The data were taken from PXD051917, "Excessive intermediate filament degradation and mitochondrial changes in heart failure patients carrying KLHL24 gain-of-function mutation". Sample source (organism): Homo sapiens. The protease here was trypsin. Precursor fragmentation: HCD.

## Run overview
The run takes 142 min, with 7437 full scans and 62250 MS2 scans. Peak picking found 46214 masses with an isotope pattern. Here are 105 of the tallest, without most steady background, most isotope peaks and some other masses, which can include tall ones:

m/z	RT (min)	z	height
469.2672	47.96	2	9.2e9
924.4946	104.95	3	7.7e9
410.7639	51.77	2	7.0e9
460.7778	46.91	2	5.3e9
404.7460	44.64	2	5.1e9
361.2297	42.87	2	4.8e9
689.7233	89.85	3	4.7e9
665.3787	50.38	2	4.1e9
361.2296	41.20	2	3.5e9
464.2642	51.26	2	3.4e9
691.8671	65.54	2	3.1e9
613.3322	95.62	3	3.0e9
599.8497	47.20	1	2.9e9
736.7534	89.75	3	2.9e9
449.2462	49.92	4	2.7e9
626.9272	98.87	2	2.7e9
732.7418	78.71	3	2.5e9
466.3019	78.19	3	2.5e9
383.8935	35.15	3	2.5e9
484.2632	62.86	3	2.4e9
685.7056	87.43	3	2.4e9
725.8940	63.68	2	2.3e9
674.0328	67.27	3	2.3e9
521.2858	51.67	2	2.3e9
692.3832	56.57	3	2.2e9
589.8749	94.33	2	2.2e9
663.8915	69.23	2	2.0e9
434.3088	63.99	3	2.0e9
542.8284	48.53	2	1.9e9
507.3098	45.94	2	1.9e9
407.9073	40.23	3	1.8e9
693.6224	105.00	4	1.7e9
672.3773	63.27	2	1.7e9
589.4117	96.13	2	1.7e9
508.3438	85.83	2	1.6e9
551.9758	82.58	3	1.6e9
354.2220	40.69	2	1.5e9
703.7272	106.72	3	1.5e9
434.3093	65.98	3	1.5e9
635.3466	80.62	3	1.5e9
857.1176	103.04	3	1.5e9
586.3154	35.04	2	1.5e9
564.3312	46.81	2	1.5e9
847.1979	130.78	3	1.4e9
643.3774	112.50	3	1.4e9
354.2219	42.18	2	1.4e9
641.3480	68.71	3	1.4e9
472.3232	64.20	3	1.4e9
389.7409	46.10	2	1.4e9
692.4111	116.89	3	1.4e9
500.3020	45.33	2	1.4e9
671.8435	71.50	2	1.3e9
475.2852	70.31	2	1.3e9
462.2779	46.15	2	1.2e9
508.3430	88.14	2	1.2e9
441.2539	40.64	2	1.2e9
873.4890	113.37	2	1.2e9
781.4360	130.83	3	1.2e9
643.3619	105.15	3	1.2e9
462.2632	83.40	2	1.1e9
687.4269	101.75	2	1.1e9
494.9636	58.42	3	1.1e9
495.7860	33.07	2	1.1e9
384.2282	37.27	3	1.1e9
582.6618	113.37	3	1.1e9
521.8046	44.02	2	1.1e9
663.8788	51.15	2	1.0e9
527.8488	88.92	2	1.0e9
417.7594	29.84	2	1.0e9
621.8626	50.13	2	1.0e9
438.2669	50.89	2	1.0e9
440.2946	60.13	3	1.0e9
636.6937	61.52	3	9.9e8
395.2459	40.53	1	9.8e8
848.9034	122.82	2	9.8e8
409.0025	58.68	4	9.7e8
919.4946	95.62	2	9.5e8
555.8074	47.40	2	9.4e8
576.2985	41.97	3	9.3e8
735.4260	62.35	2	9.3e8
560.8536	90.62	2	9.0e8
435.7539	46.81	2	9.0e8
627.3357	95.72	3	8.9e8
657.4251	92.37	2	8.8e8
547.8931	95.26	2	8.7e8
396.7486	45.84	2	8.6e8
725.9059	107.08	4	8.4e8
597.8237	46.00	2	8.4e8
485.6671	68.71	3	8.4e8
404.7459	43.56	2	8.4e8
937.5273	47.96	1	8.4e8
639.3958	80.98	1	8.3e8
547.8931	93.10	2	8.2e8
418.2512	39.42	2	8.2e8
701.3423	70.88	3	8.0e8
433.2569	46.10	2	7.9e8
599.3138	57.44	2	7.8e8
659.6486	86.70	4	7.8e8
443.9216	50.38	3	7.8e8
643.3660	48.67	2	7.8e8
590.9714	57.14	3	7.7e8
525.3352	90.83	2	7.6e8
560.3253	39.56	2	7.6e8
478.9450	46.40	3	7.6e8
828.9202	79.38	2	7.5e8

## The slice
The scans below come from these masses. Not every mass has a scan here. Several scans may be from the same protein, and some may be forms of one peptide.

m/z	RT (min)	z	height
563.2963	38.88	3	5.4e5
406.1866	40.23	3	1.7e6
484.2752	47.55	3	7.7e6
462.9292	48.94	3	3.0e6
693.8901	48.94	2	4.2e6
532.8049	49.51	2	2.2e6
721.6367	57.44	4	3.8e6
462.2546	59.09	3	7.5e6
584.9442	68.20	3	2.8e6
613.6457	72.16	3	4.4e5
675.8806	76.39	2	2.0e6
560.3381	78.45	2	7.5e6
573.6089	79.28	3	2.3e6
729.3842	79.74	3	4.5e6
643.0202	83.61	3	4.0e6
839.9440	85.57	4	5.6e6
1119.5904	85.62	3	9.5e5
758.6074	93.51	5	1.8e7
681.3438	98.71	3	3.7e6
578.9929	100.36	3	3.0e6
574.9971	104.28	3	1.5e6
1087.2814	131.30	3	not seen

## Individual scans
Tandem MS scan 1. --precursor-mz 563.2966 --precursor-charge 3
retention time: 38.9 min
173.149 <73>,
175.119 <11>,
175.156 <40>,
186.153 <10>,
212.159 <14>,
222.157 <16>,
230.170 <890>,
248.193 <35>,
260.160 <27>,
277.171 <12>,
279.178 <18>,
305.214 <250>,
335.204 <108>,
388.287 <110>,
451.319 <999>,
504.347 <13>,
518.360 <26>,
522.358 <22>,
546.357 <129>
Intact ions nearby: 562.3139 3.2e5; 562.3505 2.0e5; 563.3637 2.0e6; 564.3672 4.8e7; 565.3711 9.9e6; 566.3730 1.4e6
Likeliest peptide: not identified

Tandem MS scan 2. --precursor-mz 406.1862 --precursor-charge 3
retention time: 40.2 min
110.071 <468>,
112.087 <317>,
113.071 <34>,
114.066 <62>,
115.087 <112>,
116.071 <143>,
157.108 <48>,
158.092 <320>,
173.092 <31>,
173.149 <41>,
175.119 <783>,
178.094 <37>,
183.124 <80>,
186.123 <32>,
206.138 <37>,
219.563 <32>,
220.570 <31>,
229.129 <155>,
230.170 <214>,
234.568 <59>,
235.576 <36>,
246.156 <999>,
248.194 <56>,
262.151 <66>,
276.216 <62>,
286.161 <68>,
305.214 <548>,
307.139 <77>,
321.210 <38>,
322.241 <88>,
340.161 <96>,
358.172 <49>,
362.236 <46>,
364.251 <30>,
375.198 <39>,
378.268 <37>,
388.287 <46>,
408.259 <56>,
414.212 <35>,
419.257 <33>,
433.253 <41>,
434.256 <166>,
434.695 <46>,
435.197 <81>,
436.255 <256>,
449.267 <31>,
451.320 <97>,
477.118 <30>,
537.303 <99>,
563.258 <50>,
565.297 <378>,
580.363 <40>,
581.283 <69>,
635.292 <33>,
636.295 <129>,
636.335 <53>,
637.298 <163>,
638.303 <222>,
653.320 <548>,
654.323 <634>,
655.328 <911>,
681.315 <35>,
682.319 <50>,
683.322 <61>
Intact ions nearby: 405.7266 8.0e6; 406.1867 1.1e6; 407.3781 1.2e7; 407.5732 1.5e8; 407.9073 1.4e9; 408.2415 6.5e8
Likeliest peptide: unidentified

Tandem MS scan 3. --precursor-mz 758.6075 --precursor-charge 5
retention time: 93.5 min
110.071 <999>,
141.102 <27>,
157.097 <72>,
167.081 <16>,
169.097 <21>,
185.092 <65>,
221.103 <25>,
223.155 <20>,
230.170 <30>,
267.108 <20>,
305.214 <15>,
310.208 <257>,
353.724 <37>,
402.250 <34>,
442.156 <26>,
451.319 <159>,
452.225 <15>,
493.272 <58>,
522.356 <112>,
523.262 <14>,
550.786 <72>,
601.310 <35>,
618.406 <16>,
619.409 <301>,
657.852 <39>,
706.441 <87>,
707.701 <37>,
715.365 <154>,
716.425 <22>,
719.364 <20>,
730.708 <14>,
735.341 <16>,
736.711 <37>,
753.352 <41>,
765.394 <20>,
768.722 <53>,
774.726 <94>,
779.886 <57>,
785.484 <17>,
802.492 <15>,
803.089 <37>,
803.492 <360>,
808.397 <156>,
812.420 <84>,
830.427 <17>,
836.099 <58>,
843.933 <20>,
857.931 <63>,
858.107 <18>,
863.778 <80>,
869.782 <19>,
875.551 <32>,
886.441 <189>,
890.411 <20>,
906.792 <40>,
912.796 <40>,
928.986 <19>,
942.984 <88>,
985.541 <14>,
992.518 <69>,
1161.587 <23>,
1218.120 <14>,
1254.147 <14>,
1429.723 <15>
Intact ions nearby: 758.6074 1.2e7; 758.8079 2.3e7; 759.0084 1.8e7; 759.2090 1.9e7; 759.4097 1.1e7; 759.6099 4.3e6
Likeliest peptide: [TMTpro]-RPTPNDDTLDEGVGLVHSNIATEHIPSPAK[TMTpro], confident
Protein: Hydroxymethylglutaryl-CoA synthase, cytoplasmic (HMGCS1, Q01581)
Identified fragments: 110.071: H immonium | 141.102: int. PA-CO | 157.097: int. GV | 167.081: int. PS-H2O | 169.097: int. PA | 185.092: int. PS | 267.108: int. EH | 305.214: cleaved tag | 310.208: y3 2+ | 353.724: y4 2+ | 402.250: y5 2+ | 442.156: int. PNDD | 451.319: y1 | 452.225: int. HSNI | 493.272: b6 2+ | 522.356: y2 | 550.786: b7 2+ | 601.310: b8 2+ | 619.409: y3 | 657.852: b9 2+ | 706.441: y4 | 707.701: b17 3+ | 715.365: b10 2+ | 736.711: b18 3+ | 774.726: b19 3+ | 779.886: b11 2+ | 785.484: y5-H2O | 803.492: y5 | 808.397: b12 2+ | 812.420: b20 3+ | 836.099: b21 3+ | 857.931: b13 2+ | 869.782: b22 3+ | 886.441: b14 2+ | 912.796: b23 3+ | 942.984: b15 2+ | 985.541: b6 | 992.518: b16 2+ | 1161.587: b19 2+ | 1218.120: b20 2+ | 1429.723: b10

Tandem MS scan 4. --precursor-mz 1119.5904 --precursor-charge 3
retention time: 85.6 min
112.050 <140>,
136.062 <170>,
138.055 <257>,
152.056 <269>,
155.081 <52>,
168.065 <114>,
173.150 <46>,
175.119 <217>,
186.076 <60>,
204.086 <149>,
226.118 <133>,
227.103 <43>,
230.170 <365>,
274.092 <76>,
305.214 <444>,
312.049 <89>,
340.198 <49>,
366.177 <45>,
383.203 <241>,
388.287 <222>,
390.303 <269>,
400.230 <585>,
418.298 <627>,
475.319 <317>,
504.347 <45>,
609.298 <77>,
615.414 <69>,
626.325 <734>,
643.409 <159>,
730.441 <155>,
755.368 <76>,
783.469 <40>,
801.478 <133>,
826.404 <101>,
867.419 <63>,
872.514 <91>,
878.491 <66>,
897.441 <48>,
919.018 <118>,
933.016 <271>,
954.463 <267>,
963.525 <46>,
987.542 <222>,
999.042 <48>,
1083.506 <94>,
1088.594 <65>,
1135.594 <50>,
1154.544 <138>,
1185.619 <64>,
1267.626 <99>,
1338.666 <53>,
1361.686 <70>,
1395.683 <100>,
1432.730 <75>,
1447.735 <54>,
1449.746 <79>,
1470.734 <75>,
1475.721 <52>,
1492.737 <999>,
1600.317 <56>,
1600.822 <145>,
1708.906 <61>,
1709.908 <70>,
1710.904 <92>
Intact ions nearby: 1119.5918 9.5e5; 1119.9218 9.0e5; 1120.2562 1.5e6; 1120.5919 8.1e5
Likeliest peptide: [TMTpro]-LGPASAADTGSEAK[TMTpro]PGALAEGAAEPEPQR, confident
Protein: Telomeric repeat-binding factor 2-interacting protein 1 (TERF2IP, Q9NYB0)
Identified fragments: 155.081: int. GP | 175.119: y1 | 226.118: int. PQ | 227.103: int. EP | 305.214: cleaved tag | 383.203: y3-NH3 | 390.303: a1 | 400.230: y3 | 418.298: b1 | 475.319: b2 | 504.347: int. AK[TMTpro] | 609.298: y5-NH3 | 615.414: a4 | 626.325: y5 | 643.409: b4 | 730.441: b5 | 755.368: y6 | 783.469: b6-H2O | 801.478: b6 | 826.404: y7 | 872.514: b7 | 897.441: y8 | 933.016: b14 2+ | 954.463: y9 | 987.542: b8 | 1083.506: y10 | 1088.594: b9 | 1154.544: y11 | 1185.619: y21 2+ | 1267.626: y12 | 1338.666: y13 | 1361.686: b12 | 1395.683: y14 | 1432.730: b13 | 1475.721: y15-NH3 | 1492.737: y15

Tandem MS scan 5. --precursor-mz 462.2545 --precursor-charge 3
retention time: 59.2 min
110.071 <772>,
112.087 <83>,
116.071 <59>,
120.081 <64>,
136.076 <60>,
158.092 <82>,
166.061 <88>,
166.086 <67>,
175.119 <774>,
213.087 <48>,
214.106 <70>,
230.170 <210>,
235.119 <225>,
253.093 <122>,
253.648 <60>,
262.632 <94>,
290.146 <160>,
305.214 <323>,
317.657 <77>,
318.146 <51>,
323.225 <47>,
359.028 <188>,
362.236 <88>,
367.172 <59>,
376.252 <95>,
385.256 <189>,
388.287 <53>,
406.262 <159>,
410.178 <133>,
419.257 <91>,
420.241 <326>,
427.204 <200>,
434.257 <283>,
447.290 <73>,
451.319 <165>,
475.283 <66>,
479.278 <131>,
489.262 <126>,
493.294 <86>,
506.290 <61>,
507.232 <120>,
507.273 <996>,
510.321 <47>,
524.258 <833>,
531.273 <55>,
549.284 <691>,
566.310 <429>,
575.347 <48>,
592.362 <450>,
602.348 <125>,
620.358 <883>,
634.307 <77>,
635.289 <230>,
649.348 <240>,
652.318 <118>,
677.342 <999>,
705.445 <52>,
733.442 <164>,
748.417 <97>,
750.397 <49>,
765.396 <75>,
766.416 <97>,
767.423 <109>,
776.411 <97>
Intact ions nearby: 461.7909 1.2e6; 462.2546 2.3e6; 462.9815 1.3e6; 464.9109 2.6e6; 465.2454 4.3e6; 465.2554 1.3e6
Likeliest peptide: [TMTpro]-DSLIQPHDR, confident
Protein: Inner nuclear membrane protein Man1 (LEMD3, Q9Y2U8)
Identified fragments: 110.071: H immonium | 112.087: R-NH3 immonium | 158.092: y1-NH3 | 175.119: y1 | 214.106: y3 2+ | 235.119: int. PH | 253.093: int. HD | 262.632: y4 2+ | 290.146: y2 | 305.214: cleaved tag | 317.657: y5-H2O 2+ | 318.146: y5-NH3 2+ | 410.178: y3-NH3 | 420.241: b1 | 427.204: y3 | 479.278: a2 | 489.262: b2-H2O | 507.232: y4-NH3 | 507.273: b2 | 524.258: y4 | 592.362: a3 | 602.348: b3-H2O | 620.358: b3 | 634.307: y5-H2O | 635.289: y5-NH3 | 652.318: y5 | 705.445: a4 | 733.442: b4 | 765.396: y6

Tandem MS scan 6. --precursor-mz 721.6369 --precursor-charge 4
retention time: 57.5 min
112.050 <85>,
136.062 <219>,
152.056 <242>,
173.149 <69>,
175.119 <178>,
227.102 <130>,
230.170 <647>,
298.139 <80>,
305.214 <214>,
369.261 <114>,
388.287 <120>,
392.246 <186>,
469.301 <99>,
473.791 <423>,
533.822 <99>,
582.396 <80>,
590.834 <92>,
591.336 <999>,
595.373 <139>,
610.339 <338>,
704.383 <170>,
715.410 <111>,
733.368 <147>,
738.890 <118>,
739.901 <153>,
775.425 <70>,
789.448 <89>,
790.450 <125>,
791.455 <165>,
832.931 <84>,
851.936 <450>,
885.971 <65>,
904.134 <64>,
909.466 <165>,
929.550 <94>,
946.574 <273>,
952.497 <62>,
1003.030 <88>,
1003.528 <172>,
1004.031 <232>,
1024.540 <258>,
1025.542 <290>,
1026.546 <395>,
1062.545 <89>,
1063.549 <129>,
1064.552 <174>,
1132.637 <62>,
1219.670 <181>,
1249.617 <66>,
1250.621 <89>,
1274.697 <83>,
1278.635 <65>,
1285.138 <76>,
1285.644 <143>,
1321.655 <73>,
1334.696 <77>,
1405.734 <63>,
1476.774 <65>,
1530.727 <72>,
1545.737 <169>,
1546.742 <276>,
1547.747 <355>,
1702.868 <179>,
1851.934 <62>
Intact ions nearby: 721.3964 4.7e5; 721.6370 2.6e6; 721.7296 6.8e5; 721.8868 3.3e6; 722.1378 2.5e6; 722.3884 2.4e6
Likeliest peptide: [TMTpro]-K[TMTpro]AEEDPEAADSGEPQNK[TMTpro]R, confident
Protein: Telomeric repeat-binding factor 2-interacting protein 1 (TERF2IP, Q9NYB0)
Identified fragments: 175.119: y1 | 227.102: int. PE | 298.139: int. PEA | 305.214: cleaved tag | 369.261: b1 2+ | 469.301: b3 2+ | 473.791: y5 2+ | 533.822: b4 2+ | 591.336: b5 2+ | 610.339: y8 2+ | 704.383: b7 2+ | 738.890: y11 2+ | 739.901: b8 2+ | 775.425: b9 2+ | 832.931: b10 2+ | 851.936: y13 2+ | 929.550: y5-NH3 | 946.574: y5 | 1132.637: y7 | 1219.670: y8 | 1334.696: y9 | 1405.734: y10 | 1476.774: y11 | 1702.868: y13

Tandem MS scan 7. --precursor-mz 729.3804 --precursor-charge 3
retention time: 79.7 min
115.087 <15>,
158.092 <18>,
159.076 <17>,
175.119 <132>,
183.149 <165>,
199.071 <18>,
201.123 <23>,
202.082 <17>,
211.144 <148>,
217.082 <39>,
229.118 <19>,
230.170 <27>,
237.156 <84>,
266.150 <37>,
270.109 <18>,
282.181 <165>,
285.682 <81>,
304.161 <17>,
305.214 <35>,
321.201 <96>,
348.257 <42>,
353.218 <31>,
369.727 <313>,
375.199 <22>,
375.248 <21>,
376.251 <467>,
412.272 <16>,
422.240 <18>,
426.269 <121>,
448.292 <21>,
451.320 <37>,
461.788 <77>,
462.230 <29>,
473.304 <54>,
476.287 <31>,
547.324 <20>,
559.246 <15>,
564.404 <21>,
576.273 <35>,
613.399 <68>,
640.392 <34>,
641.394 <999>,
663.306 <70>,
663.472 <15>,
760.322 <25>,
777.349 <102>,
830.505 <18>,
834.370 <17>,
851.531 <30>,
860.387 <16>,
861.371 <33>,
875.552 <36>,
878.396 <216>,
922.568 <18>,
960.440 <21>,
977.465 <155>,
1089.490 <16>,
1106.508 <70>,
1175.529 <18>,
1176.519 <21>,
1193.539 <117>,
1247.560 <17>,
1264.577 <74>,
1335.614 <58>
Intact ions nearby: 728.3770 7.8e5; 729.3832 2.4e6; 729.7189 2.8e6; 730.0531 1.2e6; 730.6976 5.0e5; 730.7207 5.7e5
Likeliest peptide: [TMTpro]-APPAPLAASEVTNSNSAER, confident
Protein: Inner nuclear membrane protein Man1 (LEMD3, Q9Y2U8)
Identified fragments: 158.092: y1-NH3 | 159.076: int. AS | 175.119: y1 | 183.149: int. PL-CO | 199.071: int. SE-H2O | 201.123: int. VT | 202.082: int. NS | 211.144: int. PL | 217.082: int. SE | 229.118: int. EV | 266.150: int. PPA | 282.181: int. APL | 304.161: y2 | 305.214: cleaved tag | 348.257: a1 | 353.218: int. APLA | 375.199: y3 | 376.251: b1 | 462.230: y4 | 473.304: b2 | 476.287: int. PPAPL | 547.324: int. PPAPLA | 559.246: y5-NH3 | 576.273: y5 | 613.399: a4 | 641.394: b4 | 663.306: y6 | 760.322: y7-NH3 | 777.349: y7 | 851.531: b6 | 860.387: y8-H2O | 861.371: y8-NH3 | 878.396: y8 | 922.568: b7 | 960.440: y9-NH3 | 977.465: y9 | 1089.490: y10-NH3 | 1106.508: y10 | 1175.529: y11-H2O | 1176.519: y11-NH3 | 1193.539: y11 | 1247.560: y12-NH3 | 1264.577: y12 | 1335.614: y13

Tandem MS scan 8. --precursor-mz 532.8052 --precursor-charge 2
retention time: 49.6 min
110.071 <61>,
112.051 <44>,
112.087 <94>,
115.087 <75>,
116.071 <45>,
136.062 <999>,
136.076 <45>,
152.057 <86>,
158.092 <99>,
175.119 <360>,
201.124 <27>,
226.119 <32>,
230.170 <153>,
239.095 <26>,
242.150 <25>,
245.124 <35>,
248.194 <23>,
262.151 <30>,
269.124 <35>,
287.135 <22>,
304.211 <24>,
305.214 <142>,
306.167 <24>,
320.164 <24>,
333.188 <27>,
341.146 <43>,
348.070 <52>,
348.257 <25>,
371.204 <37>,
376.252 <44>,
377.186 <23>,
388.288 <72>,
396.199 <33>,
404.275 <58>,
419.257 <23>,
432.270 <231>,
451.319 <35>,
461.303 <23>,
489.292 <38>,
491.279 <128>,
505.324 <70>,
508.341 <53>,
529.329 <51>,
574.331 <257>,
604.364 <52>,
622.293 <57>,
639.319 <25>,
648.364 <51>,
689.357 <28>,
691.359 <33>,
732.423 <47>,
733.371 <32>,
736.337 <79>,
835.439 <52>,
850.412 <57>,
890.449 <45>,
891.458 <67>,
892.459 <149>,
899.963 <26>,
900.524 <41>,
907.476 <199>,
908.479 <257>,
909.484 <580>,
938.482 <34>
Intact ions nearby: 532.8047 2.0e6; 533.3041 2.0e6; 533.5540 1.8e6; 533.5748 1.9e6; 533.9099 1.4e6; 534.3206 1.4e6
Likeliest peptide: [TMTpro]-ADLQASR, confident
Protein: Macoilin (MACO1, Q8N5G2)
Identified fragments: 112.087: R-NH3 immonium | 158.092: y1-NH3 | 175.119: y1 | 245.124: y2-NH3 | 262.151: y2 | 305.214: cleaved tag | 333.188: y3 | 348.257: a1 | 376.252: b1 | 491.279: b2 | 574.331: y5 | 604.364: b3 | 689.357: y6 | 732.423: b4

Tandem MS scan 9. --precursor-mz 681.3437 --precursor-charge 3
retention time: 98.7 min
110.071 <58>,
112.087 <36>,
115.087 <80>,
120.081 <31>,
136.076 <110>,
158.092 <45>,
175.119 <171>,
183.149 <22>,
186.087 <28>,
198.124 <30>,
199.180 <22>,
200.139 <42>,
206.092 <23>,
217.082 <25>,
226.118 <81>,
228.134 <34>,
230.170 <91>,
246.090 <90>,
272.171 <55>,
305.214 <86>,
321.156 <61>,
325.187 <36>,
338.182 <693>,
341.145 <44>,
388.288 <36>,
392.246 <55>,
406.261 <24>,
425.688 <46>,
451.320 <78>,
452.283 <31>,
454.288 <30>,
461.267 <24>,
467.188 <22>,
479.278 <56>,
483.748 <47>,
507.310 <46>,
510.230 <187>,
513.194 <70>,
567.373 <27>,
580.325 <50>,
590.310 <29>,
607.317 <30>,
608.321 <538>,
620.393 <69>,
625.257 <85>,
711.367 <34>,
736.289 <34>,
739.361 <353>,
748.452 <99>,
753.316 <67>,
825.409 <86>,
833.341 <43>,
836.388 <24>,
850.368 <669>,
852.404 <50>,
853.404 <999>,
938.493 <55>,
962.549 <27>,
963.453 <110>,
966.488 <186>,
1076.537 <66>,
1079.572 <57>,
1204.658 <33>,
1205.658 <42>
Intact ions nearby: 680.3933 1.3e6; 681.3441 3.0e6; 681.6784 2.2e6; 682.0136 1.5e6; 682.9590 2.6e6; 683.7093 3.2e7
Likeliest peptide: [TMTpro]-SSEMNILIPQDGDYR, confident
Protein: Adenylyl cyclase-associated protein 2 (CAP2, P40123)
Identified fragments: 112.087: R-NH3 immonium | 136.076: Y immonium | 158.092: y1-NH3 | 175.119: y1 | 198.124: int. PQ-CO | 200.139: int. NI-CO | 217.082: int. SE | 226.118: int. PQ | 228.134: int. NI | 246.090: int. MN | 305.214: cleaved tag | 321.156: y2-NH3 | 338.182: y2 | 341.145: int. PQD | 392.246: b1 | 425.688: y7 2+ | 452.283: int. LIPQ | 461.267: b2-H2O | 479.278: b2 | 510.230: y4 | 513.194: int. PQDGD | 580.325: a3 | 590.310: b3-H2O | 608.321: b3 | 625.257: y5 | 711.367: a4 | 736.289: y6-NH3 | 739.361: b4 | 753.316: y6 | 825.409: a5 | 833.341: y7-NH3 | 850.368: y7 | 853.404: b5 | 938.493: a6 | 963.453: y8 | 966.488: b6 | 1076.537: y9 | 1079.572: b7

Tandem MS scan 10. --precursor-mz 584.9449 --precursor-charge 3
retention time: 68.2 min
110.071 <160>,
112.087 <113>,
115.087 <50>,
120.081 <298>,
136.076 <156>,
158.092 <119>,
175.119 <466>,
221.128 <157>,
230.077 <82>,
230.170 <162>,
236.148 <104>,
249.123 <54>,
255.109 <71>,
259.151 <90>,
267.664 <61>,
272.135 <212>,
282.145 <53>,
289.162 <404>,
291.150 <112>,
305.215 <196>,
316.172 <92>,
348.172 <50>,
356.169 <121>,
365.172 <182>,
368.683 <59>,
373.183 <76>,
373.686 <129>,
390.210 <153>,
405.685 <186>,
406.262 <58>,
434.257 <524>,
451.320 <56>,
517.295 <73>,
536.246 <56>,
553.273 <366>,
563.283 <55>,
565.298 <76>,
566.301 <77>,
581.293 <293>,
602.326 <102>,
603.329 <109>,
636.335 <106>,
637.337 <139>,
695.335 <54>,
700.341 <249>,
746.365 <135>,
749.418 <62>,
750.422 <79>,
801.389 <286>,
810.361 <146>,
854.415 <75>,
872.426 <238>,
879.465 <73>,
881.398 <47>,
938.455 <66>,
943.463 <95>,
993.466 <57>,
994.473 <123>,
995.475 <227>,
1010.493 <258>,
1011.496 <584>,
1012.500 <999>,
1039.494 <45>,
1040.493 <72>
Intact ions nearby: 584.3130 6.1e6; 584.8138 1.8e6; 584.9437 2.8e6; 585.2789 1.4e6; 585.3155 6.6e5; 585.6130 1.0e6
Likeliest peptide: [TMTpro]-EM[Oxidation]NDAATFYTNR, confident
Protein: Adenylyl cyclase-associated protein 2 (CAP2, P40123)
Identified fragments: 112.087: R-NH3 immonium | 120.081: F immonium | 136.076: Y immonium | 158.092: y1-NH3 | 175.119: y1 | 221.128: int. TF-CO | 230.077: int. ND | 249.123: int. TF | 272.135: y2-NH3 | 289.162: y2 | 305.215: cleaved tag | 373.183: y3-NH3 | 390.210: y3 | 406.262: a1 | 434.257: b1 | 517.295: b2-CH4SO | 536.246: y4-NH3 | 553.273: y4 | 563.283: b2-H2O | 581.293: b2 | 695.335: b3 | 700.341: y5 | 746.365: b4-CH4SO | 801.389: y6 | 810.361: b4 | 854.415: y7-H2O | 872.426: y7 | 881.398: b5 | 943.463: y8

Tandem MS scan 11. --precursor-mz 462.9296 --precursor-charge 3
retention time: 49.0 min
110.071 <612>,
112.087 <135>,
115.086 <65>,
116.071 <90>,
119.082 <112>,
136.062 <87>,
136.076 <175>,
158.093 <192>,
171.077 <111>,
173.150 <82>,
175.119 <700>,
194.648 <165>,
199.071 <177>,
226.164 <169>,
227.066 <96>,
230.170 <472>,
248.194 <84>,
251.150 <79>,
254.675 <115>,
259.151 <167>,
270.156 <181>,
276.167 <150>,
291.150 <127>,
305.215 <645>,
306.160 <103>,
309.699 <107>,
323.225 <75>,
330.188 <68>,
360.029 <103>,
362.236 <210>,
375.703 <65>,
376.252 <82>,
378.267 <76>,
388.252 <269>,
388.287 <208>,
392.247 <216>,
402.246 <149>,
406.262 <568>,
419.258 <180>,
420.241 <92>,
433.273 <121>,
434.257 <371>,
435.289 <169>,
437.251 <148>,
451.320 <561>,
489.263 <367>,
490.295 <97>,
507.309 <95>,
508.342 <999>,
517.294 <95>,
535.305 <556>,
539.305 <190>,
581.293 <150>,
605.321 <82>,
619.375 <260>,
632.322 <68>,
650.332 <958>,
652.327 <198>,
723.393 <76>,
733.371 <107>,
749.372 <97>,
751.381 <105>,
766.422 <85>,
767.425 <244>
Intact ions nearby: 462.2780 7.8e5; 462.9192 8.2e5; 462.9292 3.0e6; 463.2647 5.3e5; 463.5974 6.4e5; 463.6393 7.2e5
Likeliest peptide: [TMTpro]-TEDTQGK[TMTpro], confident
Protein: Kinase D-interacting substrate of 220 kDa (KIDINS220, Q9ULH0)
Identified fragments: 226.164: y1 2+ | 254.675: y2 2+ | 305.215: cleaved tag | 378.267: a1 | 406.262: b1 | 451.320: y1 | 507.309: a2 | 508.342: y2 | 517.294: b2-H2O | 535.305: b2 | 619.375: y3-NH3 | 632.322: b3-H2O | 650.332: b3 | 733.371: b4-H2O | 751.381: b4
Looks chimeric with: [TMTpro]-NADSGVHLNR (3+), giving 175.119: y1 | 402.246: y3 | 490.295: b2 | 539.305: y4 | 605.321: b3 | 749.372: b5

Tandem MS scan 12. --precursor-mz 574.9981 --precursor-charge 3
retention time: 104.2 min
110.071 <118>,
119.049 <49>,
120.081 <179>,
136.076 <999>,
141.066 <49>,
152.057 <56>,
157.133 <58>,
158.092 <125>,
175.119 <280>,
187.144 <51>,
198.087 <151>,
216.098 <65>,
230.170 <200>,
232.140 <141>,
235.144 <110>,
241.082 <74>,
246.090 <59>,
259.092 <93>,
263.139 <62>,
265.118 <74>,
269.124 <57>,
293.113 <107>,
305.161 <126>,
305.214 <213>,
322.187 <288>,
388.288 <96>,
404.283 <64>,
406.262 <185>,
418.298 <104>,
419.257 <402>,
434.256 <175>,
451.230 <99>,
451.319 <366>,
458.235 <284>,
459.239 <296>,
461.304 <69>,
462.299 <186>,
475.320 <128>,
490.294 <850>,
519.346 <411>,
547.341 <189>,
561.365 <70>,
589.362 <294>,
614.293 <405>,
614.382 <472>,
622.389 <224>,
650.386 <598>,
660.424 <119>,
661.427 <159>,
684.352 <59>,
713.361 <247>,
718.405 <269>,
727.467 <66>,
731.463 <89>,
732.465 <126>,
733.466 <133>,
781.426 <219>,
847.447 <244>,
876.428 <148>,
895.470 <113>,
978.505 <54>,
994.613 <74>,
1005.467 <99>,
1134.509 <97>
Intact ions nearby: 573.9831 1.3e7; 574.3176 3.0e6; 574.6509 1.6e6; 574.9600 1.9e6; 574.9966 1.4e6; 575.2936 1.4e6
Likeliest peptide: [TMTpro]-TLMMNTLYK[TMTpro], confident
Protein: Inner nuclear membrane protein Man1 (LEMD3, Q9Y2U8)
Identified fragments: 136.076: Y immonium | 305.214: cleaved tag | 406.262: b1 | 451.319: y1 | 519.346: b2 | 614.382: y2 | 622.389: a3 | 650.386: b3 | 727.467: y3 | 781.426: b4 | 895.470: b5 | 978.505: b6-H2O
Looks chimeric with: [TMTpro]-NAVEEYVYEFR (3+), giving 175.119: y1 | 322.187: y2 | 451.230: y3 | 490.294: b2 | 589.362: b3 | 614.293: y4 | 713.361: y5 | 718.405: b4 | 847.447: b5 | 876.428: y6 | 1005.467: y7 | 1134.509: y8

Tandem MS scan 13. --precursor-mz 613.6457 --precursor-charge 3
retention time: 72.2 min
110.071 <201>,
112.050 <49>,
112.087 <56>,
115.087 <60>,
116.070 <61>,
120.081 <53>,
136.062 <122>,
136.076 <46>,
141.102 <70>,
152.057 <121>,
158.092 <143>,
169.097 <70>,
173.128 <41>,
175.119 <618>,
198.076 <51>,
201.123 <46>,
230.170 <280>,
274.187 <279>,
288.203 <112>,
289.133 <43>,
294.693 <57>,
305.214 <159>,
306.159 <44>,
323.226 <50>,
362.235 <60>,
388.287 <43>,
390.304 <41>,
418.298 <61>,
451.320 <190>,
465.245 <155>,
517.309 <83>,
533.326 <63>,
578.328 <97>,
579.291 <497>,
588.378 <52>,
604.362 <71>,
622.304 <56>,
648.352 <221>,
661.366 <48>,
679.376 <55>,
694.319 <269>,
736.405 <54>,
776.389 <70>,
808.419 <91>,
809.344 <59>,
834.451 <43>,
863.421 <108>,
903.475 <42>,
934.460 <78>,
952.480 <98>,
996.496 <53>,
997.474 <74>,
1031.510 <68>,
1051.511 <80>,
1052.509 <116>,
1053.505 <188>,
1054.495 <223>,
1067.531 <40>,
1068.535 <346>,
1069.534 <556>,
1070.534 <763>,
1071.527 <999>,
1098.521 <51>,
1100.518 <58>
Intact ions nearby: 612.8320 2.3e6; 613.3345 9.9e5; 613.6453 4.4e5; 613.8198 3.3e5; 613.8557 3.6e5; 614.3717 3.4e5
Likeliest peptide: [TMTpro]-C[Carbamidomethyl]LTEPASGSDAASIR, confident
Protein: Complex I assembly factor ACAD9, mitochondrial (ACAD9, Q9H845)
Identified fragments: 112.087: R-NH3 immonium | 158.092: y1-NH3 | 175.119: y1 | 288.203: y2 | 305.214: cleaved tag | 465.245: b1 | 517.309: y5 | 578.328: b2 | 622.304: y13-H2O 2+ | 661.366: b3-H2O | 679.376: b3 | 776.389: y8 | 808.419: b4 | 863.421: y9 | 934.460: y10 | 1031.510: y11

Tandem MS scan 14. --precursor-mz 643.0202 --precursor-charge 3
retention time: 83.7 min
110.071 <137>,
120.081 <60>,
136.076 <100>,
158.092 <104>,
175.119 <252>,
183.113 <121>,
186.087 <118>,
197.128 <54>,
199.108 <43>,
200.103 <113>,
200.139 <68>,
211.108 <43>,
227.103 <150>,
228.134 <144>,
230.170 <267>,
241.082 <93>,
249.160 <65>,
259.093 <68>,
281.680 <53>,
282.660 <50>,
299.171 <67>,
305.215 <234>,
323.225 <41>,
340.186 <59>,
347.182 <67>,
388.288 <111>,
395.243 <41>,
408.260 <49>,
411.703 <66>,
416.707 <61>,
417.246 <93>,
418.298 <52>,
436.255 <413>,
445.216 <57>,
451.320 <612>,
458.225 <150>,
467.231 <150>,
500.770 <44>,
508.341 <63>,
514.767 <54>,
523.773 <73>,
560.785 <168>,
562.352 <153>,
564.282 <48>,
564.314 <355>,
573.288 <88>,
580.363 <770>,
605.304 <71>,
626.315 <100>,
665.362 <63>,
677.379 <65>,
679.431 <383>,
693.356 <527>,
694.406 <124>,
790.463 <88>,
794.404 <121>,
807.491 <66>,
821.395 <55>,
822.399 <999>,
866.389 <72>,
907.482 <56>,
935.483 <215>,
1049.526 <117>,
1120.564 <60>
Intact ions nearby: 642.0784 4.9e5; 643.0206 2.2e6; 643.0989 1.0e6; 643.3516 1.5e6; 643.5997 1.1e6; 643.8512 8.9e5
Likeliest peptide: [TMTpro]-MQEELNAQVEK[TMTpro], confident
Protein: Selenoprotein S (SELENOS, Q9BQE4)
Identified fragments: 158.092: int. NA-CO | 186.087: int. NA | 200.103: int. AQ | 200.139: int. LN-CO | 228.134: int. LN | 241.082: int. EE-H2O | 259.093: int. EE | 281.680: y2-H2O 2+ | 299.171: int. LNA | 305.215: cleaved tag | 395.243: y4-H2O 2+ | 408.260: a1 | 436.255: b1 | 451.320: y1 | 562.352: y2-H2O | 564.314: b2 | 580.363: y2 | 665.362: a3 | 679.431: y3 | 693.356: b3 | 790.463: y4-NH3 | 794.404: a4 | 807.491: y4 | 822.399: b4 | 907.482: a5 | 935.483: b5 | 1049.526: b6 | 1120.564: b7

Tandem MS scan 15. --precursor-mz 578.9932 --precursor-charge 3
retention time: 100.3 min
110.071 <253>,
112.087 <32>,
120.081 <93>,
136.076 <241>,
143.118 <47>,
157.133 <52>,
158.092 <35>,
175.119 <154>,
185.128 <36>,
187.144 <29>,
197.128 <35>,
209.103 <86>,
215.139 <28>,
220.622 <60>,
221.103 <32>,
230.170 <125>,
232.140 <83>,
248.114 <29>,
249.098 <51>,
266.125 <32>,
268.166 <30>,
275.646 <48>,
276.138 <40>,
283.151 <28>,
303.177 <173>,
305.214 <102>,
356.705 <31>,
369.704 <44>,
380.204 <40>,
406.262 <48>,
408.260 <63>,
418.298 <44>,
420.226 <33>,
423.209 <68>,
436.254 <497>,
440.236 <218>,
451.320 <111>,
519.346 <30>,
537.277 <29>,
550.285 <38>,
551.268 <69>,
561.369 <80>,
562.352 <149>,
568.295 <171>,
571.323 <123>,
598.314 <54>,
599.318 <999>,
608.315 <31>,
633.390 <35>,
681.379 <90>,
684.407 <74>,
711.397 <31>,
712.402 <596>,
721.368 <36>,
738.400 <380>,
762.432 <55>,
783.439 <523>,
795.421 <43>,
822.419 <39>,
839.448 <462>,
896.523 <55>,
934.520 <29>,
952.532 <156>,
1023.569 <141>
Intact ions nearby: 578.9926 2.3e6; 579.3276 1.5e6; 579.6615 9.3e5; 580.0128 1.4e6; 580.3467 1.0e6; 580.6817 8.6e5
Likeliest peptide: [TMTpro]-MYIALTGLQHAGR, confident
Protein: Complex I assembly factor ACAD9, mitochondrial (ACAD9, Q9H845)
Identified fragments: 110.071: H immonium | 112.087: R-NH3 immonium | 136.076: Y immonium | 157.133: int. IA-CO | 158.092: y1-NH3 | 175.119: y1 | 185.128: int. IA | 187.144: int. LT-CO | 197.128: int. LT-H2O | 209.103: int. HA | 215.139: int. LT | 220.622: y4 2+ | 232.140: y2 | 266.125: int. QH | 276.138: y5-NH3 2+ | 303.177: y3 | 305.214: cleaved tag | 369.704: y7 2+ | 408.260: a1 | 420.226: y8 2+ | 423.209: y4-NH3 | 436.254: b1 | 440.236: y4 | 551.268: y5-NH3 | 568.295: y5 | 571.323: a2 | 599.318: b2 | 681.379: y6 | 684.407: a3 | 712.402: b3 | 721.368: y7-NH3 | 738.400: y7 | 783.439: b4 | 822.419: y8-NH3 | 839.448: y8 | 896.523: b5 | 934.520: y9-H2O | 952.532: y9 | 1023.569: y10

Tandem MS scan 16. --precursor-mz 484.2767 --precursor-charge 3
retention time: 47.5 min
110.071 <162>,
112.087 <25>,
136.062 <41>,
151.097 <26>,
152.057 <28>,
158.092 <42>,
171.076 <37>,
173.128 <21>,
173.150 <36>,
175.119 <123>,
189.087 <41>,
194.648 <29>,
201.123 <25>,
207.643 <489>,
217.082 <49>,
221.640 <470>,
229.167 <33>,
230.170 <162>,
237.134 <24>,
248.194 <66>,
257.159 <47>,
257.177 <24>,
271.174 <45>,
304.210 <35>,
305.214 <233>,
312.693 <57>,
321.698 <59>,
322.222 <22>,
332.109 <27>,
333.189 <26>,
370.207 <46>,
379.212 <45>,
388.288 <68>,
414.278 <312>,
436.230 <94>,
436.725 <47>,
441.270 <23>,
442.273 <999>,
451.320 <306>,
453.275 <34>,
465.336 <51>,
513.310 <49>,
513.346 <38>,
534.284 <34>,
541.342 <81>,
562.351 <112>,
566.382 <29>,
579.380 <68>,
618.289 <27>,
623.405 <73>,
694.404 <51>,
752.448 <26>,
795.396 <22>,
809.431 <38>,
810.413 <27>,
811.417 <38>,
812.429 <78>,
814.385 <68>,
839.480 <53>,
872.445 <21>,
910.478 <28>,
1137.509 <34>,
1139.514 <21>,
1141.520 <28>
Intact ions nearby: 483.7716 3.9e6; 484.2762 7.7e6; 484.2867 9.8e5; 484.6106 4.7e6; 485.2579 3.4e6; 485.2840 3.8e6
Likeliest peptide: [TMTpro]-HVTDDQK[TMTpro], confident
Protein: Adenylyl cyclase-associated protein 2 (CAP2, P40123)
Identified fragments: 110.071: H immonium | 173.128: int. VT-CO | 189.087: int. TD-CO | 201.123: int. VT | 217.082: int. TD | 221.640: b1 2+ | 271.174: b2 2+ | 305.214: cleaved tag | 312.693: b3-H2O 2+ | 321.698: b3 2+ | 332.109: int. TDD | 370.207: b4-H2O 2+ | 379.212: b4 2+ | 414.278: a1 | 436.725: b5 2+ | 442.273: b1 | 451.320: y1 | 513.346: a2 | 541.342: b2 | 562.351: y2-NH3 | 579.380: y2 | 694.404: y3 | 809.431: y4 | 872.445: b5 | 910.478: y5

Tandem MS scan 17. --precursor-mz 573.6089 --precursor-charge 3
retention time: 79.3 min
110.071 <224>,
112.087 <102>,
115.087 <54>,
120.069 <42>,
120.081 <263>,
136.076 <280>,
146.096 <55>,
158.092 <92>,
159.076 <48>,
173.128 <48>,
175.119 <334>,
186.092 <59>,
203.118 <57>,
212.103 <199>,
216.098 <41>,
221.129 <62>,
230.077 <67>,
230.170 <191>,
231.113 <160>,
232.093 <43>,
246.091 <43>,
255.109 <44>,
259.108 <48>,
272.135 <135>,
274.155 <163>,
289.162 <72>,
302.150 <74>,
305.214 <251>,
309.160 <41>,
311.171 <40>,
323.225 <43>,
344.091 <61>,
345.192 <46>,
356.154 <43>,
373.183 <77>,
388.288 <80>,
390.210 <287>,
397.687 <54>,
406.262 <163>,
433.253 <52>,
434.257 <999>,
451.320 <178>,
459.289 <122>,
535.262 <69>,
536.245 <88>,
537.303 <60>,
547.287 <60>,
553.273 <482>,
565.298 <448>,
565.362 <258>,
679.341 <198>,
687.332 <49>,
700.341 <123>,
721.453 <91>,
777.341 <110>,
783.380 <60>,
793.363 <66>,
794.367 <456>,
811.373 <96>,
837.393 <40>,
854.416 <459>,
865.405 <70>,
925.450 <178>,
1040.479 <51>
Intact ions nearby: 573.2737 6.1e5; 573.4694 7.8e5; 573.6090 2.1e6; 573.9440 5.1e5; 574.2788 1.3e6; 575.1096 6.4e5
Relative to scan 10, this peptide measures about 34.01 Da lighter. The peaks in common include scan 10's b1, y1, y2, y3, y4 and y5.
Likeliest peptide: [TMTpro]-EMNDAAT[Dehydrated]FYTNR, fairly confident
Protein: Adenylyl cyclase-associated protein 2 (CAP2, P40123)
Identified fragments: 112.087: R-NH3 immonium | 120.081: F immonium | 136.076: Y immonium | 158.092: y1-NH3 | 175.119: y1 | 203.118: int. T[Dehydrated]F-CO | 216.098: int. TN | 230.077: int. ND | 231.113: int. T[Dehydrated]F | 246.091: int. MN | 272.135: y2-NH3 | 289.162: y2 | 302.150: int. AT[Dehydrated]F | 305.214: cleaved tag | 373.183: y3-NH3 | 390.210: y3 | 406.262: a1 | 434.257: b1 | 535.262: y4-H2O | 536.245: y4-NH3 | 537.303: a2 | 547.287: b2-H2O | 553.273: y4 | 565.298: b2 | 679.341: b3 | 700.341: y5 | 777.341: b4-NH3 | 783.380: y6 | 794.367: b4 | 837.393: y7-NH3 | 854.416: y7 | 865.405: b5 | 925.450: y8 | 1040.479: y9

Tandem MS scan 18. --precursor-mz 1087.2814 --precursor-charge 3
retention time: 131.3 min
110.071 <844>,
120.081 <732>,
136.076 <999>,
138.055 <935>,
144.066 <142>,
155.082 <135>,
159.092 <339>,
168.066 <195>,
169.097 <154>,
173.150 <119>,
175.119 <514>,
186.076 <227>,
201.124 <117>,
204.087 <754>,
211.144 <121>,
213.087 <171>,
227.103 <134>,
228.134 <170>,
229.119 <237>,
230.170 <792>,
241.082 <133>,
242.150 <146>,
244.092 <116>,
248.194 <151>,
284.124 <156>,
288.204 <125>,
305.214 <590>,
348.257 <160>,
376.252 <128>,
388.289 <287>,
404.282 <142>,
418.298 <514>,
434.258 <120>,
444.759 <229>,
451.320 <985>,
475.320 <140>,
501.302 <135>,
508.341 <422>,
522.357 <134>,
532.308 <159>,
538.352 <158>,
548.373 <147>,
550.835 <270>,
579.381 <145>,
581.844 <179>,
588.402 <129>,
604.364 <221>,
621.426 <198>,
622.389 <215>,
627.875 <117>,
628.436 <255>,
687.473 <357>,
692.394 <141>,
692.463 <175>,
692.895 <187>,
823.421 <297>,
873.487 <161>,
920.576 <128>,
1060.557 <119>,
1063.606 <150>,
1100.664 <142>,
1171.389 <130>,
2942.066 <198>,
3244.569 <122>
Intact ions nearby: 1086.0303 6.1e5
Likeliest peptide: [TMTpro]-EAVLNGLVATEVLMWFYVGEIIGK[TMTpro], fairly confident
Identified fragments: 120.081: F immonium | 136.076: Y immonium | 159.092: W immonium | 305.214: cleaved tag | 434.258: b1 | 451.320: y1 | 508.341: y2 | 604.364: b3 | 621.426: y3 | 920.576: y6 | 1100.664: b8

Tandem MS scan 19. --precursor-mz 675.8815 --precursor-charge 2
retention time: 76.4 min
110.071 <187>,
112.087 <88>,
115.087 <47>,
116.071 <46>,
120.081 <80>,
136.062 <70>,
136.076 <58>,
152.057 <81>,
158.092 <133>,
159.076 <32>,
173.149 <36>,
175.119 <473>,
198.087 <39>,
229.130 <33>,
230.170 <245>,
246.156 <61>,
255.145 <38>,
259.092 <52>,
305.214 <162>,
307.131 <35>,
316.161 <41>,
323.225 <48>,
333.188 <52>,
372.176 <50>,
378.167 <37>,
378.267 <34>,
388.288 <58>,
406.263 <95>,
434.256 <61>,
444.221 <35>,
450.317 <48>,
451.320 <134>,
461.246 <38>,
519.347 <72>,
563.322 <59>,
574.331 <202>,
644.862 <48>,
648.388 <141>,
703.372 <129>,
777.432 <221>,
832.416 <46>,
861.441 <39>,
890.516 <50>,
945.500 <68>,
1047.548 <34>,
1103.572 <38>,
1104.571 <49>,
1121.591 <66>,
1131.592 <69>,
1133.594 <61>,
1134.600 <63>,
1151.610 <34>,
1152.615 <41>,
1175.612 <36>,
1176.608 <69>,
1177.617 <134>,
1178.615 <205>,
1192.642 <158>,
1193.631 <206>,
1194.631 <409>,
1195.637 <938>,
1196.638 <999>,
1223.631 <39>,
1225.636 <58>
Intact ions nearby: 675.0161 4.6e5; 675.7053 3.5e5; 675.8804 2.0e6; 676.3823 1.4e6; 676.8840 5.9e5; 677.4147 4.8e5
Likeliest peptide: [TMTpro]-TLEELQSAR, confident
Protein: Dynamin-binding protein (DNMBP, Q6XZF7)
Identified fragments: 112.087: R-NH3 immonium | 158.092: y1-NH3 | 175.119: y1 | 229.130: y2-NH3 | 246.156: y2 | 305.214: cleaved tag | 316.161: y3-NH3 | 333.188: y3 | 372.176: int. LEE | 378.267: a1 | 406.263: b1 | 444.221: y4-NH3 | 461.246: y4 | 519.347: b2 | 574.331: y5 | 648.388: b3 | 703.372: y6 | 777.432: b4 | 832.416: y7 | 890.516: b5 | 945.500: y8

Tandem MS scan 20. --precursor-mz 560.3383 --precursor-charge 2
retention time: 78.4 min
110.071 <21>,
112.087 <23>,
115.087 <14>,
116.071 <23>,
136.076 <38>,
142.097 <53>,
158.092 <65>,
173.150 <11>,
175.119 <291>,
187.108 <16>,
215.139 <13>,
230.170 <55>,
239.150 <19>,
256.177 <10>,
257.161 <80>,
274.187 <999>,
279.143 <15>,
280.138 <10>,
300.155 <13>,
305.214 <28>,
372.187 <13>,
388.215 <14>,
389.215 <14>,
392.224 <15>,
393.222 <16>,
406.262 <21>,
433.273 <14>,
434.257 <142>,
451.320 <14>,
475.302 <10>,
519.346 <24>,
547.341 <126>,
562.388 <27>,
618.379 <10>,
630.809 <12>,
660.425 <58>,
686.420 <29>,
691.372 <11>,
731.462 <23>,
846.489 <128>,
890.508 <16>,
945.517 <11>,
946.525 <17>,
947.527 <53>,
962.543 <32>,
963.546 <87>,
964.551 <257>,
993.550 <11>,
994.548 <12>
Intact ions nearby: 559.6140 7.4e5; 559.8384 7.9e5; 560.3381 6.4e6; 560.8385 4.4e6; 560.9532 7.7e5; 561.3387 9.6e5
Likeliest peptide: [TMTpro]-EIIADVR, confident
Protein: Kinase D-interacting substrate of 220 kDa (KIDINS220, Q9ULH0)
Identified fragments: 112.087: R-NH3 immonium | 158.092: y1-NH3 | 175.119: y1 | 256.177: y2-H2O | 257.161: y2-NH3 | 274.187: y2 | 300.155: int. IAD | 305.214: cleaved tag | 372.187: y3-NH3 | 389.215: y3 | 406.262: a1 | 434.257: b1 | 519.346: a2 | 547.341: b2 | 660.425: b3 | 686.420: y6 | 731.462: b4 | 846.489: b5

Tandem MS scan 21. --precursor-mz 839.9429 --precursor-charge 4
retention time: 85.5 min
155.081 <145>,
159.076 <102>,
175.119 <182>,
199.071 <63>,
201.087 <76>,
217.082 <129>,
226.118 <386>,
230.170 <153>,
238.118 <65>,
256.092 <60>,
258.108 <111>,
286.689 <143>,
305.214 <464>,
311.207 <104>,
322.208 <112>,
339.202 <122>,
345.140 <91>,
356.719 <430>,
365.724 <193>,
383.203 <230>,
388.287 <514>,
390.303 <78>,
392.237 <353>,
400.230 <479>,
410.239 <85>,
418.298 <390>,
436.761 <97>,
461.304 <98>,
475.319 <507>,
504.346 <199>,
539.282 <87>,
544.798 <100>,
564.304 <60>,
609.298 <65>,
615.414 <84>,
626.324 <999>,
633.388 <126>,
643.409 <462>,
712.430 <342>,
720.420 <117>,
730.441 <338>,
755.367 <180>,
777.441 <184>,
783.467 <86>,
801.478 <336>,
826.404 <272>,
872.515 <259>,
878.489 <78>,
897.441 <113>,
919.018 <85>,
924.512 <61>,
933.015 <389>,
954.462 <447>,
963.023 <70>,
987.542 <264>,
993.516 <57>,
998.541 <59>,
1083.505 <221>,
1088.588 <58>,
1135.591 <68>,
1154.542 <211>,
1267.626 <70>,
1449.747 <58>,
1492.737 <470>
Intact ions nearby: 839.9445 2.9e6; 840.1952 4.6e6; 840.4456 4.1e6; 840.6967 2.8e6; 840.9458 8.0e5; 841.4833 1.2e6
Same neutral mass as scan 4, at another charge and at about the same time. The peaks in common include that scan's y6, y7, y8, y9, y10, y11, y12 and y15.
Likeliest peptide: [TMTpro]-LGPASAADTGSEAK[TMTpro]PGALAEGAAEPEPQR, confident
Protein: Telomeric repeat-binding factor 2-interacting protein 1 (TERF2IP, Q9NYB0)
Identified fragments: 155.081: int. GP | 159.076: int. AS | 175.119: y1 | 199.071: int. DT-H2O | 201.087: int. EA | 217.082: int. DT | 226.118: int. PQ | 258.108: int. AAD | 305.214: cleaved tag | 339.202: int. PGAL | 345.140: int. SAAD | 383.203: y3-NH3 | 390.303: a1 | 400.230: y3 | 410.239: int. PGALA | 418.298: b1 | 475.319: b2 | 504.346: int. AK[TMTpro] | 539.282: int. PGALAE | 609.298: y5-NH3 | 615.414: a4 | 626.324: y5 | 633.388: int. EAK[TMTpro] | 643.409: b4 | 712.430: b5-H2O | 720.420: int. SEAK[TMTpro] | 730.441: b5 | 755.367: y6 | 783.467: b6-H2O | 801.478: b6 | 826.404: y7 | 872.515: b7 | 897.441: y8 | 933.015: b14 2+ | 954.462: y9 | 963.023: y16 2+ | 987.542: b8 | 998.541: y17 2+ | 1083.505: y10 | 1088.588: b9 | 1154.542: y11 | 1267.626: y12 | 1492.737: y15

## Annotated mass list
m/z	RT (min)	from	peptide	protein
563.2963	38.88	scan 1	no label	-
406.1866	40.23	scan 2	no label	-
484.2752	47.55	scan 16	[TMTpro]-HVTDDQK[TMTpro]	CAP2
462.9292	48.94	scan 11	[TMTpro]-TEDTQGK[TMTpro]	KIDINS220
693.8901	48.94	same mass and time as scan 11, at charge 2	[TMTpro]-TEDTQGK[TMTpro]	KIDINS220
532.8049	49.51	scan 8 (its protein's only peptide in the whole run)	[TMTpro]-ADLQASR	MACO1 (rests on one peptide)
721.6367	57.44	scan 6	[TMTpro]-K[TMTpro]AEEDPEAADSGEPQNK[TMTpro]R	TERF2IP
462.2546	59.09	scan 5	[TMTpro]-DSLIQPHDR	LEMD3
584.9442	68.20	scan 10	[TMTpro]-EM[Oxidation]NDAATFYTNR	CAP2
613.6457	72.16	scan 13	[TMTpro]-C[Carbamidomethyl]LTEPASGSDAASIR	ACAD9
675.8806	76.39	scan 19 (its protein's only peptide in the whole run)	[TMTpro]-TLEELQSAR	DNMBP (rests on one peptide)
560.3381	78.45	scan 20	[TMTpro]-EIIADVR	KIDINS220
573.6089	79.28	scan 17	[TMTpro]-EMNDAAT[Dehydrated]FYTNR	CAP2
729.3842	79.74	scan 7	[TMTpro]-APPAPLAASEVTNSNSAER	LEMD3
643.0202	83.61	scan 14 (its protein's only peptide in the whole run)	[TMTpro]-MQEELNAQVEK[TMTpro]	SELENOS (rests on one peptide)
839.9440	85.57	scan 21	[TMTpro]-LGPASAADTGSEAK[TMTpro]PGALAEGAAEPEPQR	TERF2IP
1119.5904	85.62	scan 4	[TMTpro]-LGPASAADTGSEAK[TMTpro]PGALAEGAAEPEPQR	TERF2IP
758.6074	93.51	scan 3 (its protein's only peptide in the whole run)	[TMTpro]-RPTPNDDTLDEGVGLVHSNIATEHIPSPAK[TMTpro]	HMGCS1 (rests on one peptide)
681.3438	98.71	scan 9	[TMTpro]-SSEMNILIPQDGDYR	CAP2
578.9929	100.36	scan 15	[TMTpro]-MYIALTGLQHAGR	ACAD9
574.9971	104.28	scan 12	[TMTpro]-TLMMNTLYK[TMTpro]	LEMD3
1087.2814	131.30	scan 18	[TMTpro]-EAVLNGLVATEVLMWFYVGEIIGK[TMTpro]	-

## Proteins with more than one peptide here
- Scans 4, 6 and 21: 2 peptides of Telomeric repeat-binding factor 2-interacting protein 1 (TERF2IP, Q9NYB0). These scans cover residues 101-129 and 212-229 of its 399 residues.
- Scans 5, 7 and 12: 3 peptides of Inner nuclear membrane protein Man1 (LEMD3, Q9Y2U8). These scans cover residues 172-190, 525-533 and 701-709 of its 911 residues.
- Scans 9, 10, 16 and 17: 3 peptides of Adenylyl cyclase-associated protein 2 (CAP2, P40123). These scans cover residues 158-169, 279-285 and 437-451 of its 477 residues.
- Scans 11 and 20: 2 peptides of Kinase D-interacting substrate of 220 kDa (KIDINS220, Q9ULH0). These scans cover residues 642-648 and 1060-1066 of its 1771 residues.
- Scans 13 and 15: 2 peptides of Complex I assembly factor ACAD9, mitochondrial (ACAD9, Q9H845). These scans cover residues 179-193 and 434-446 of its 621 residues.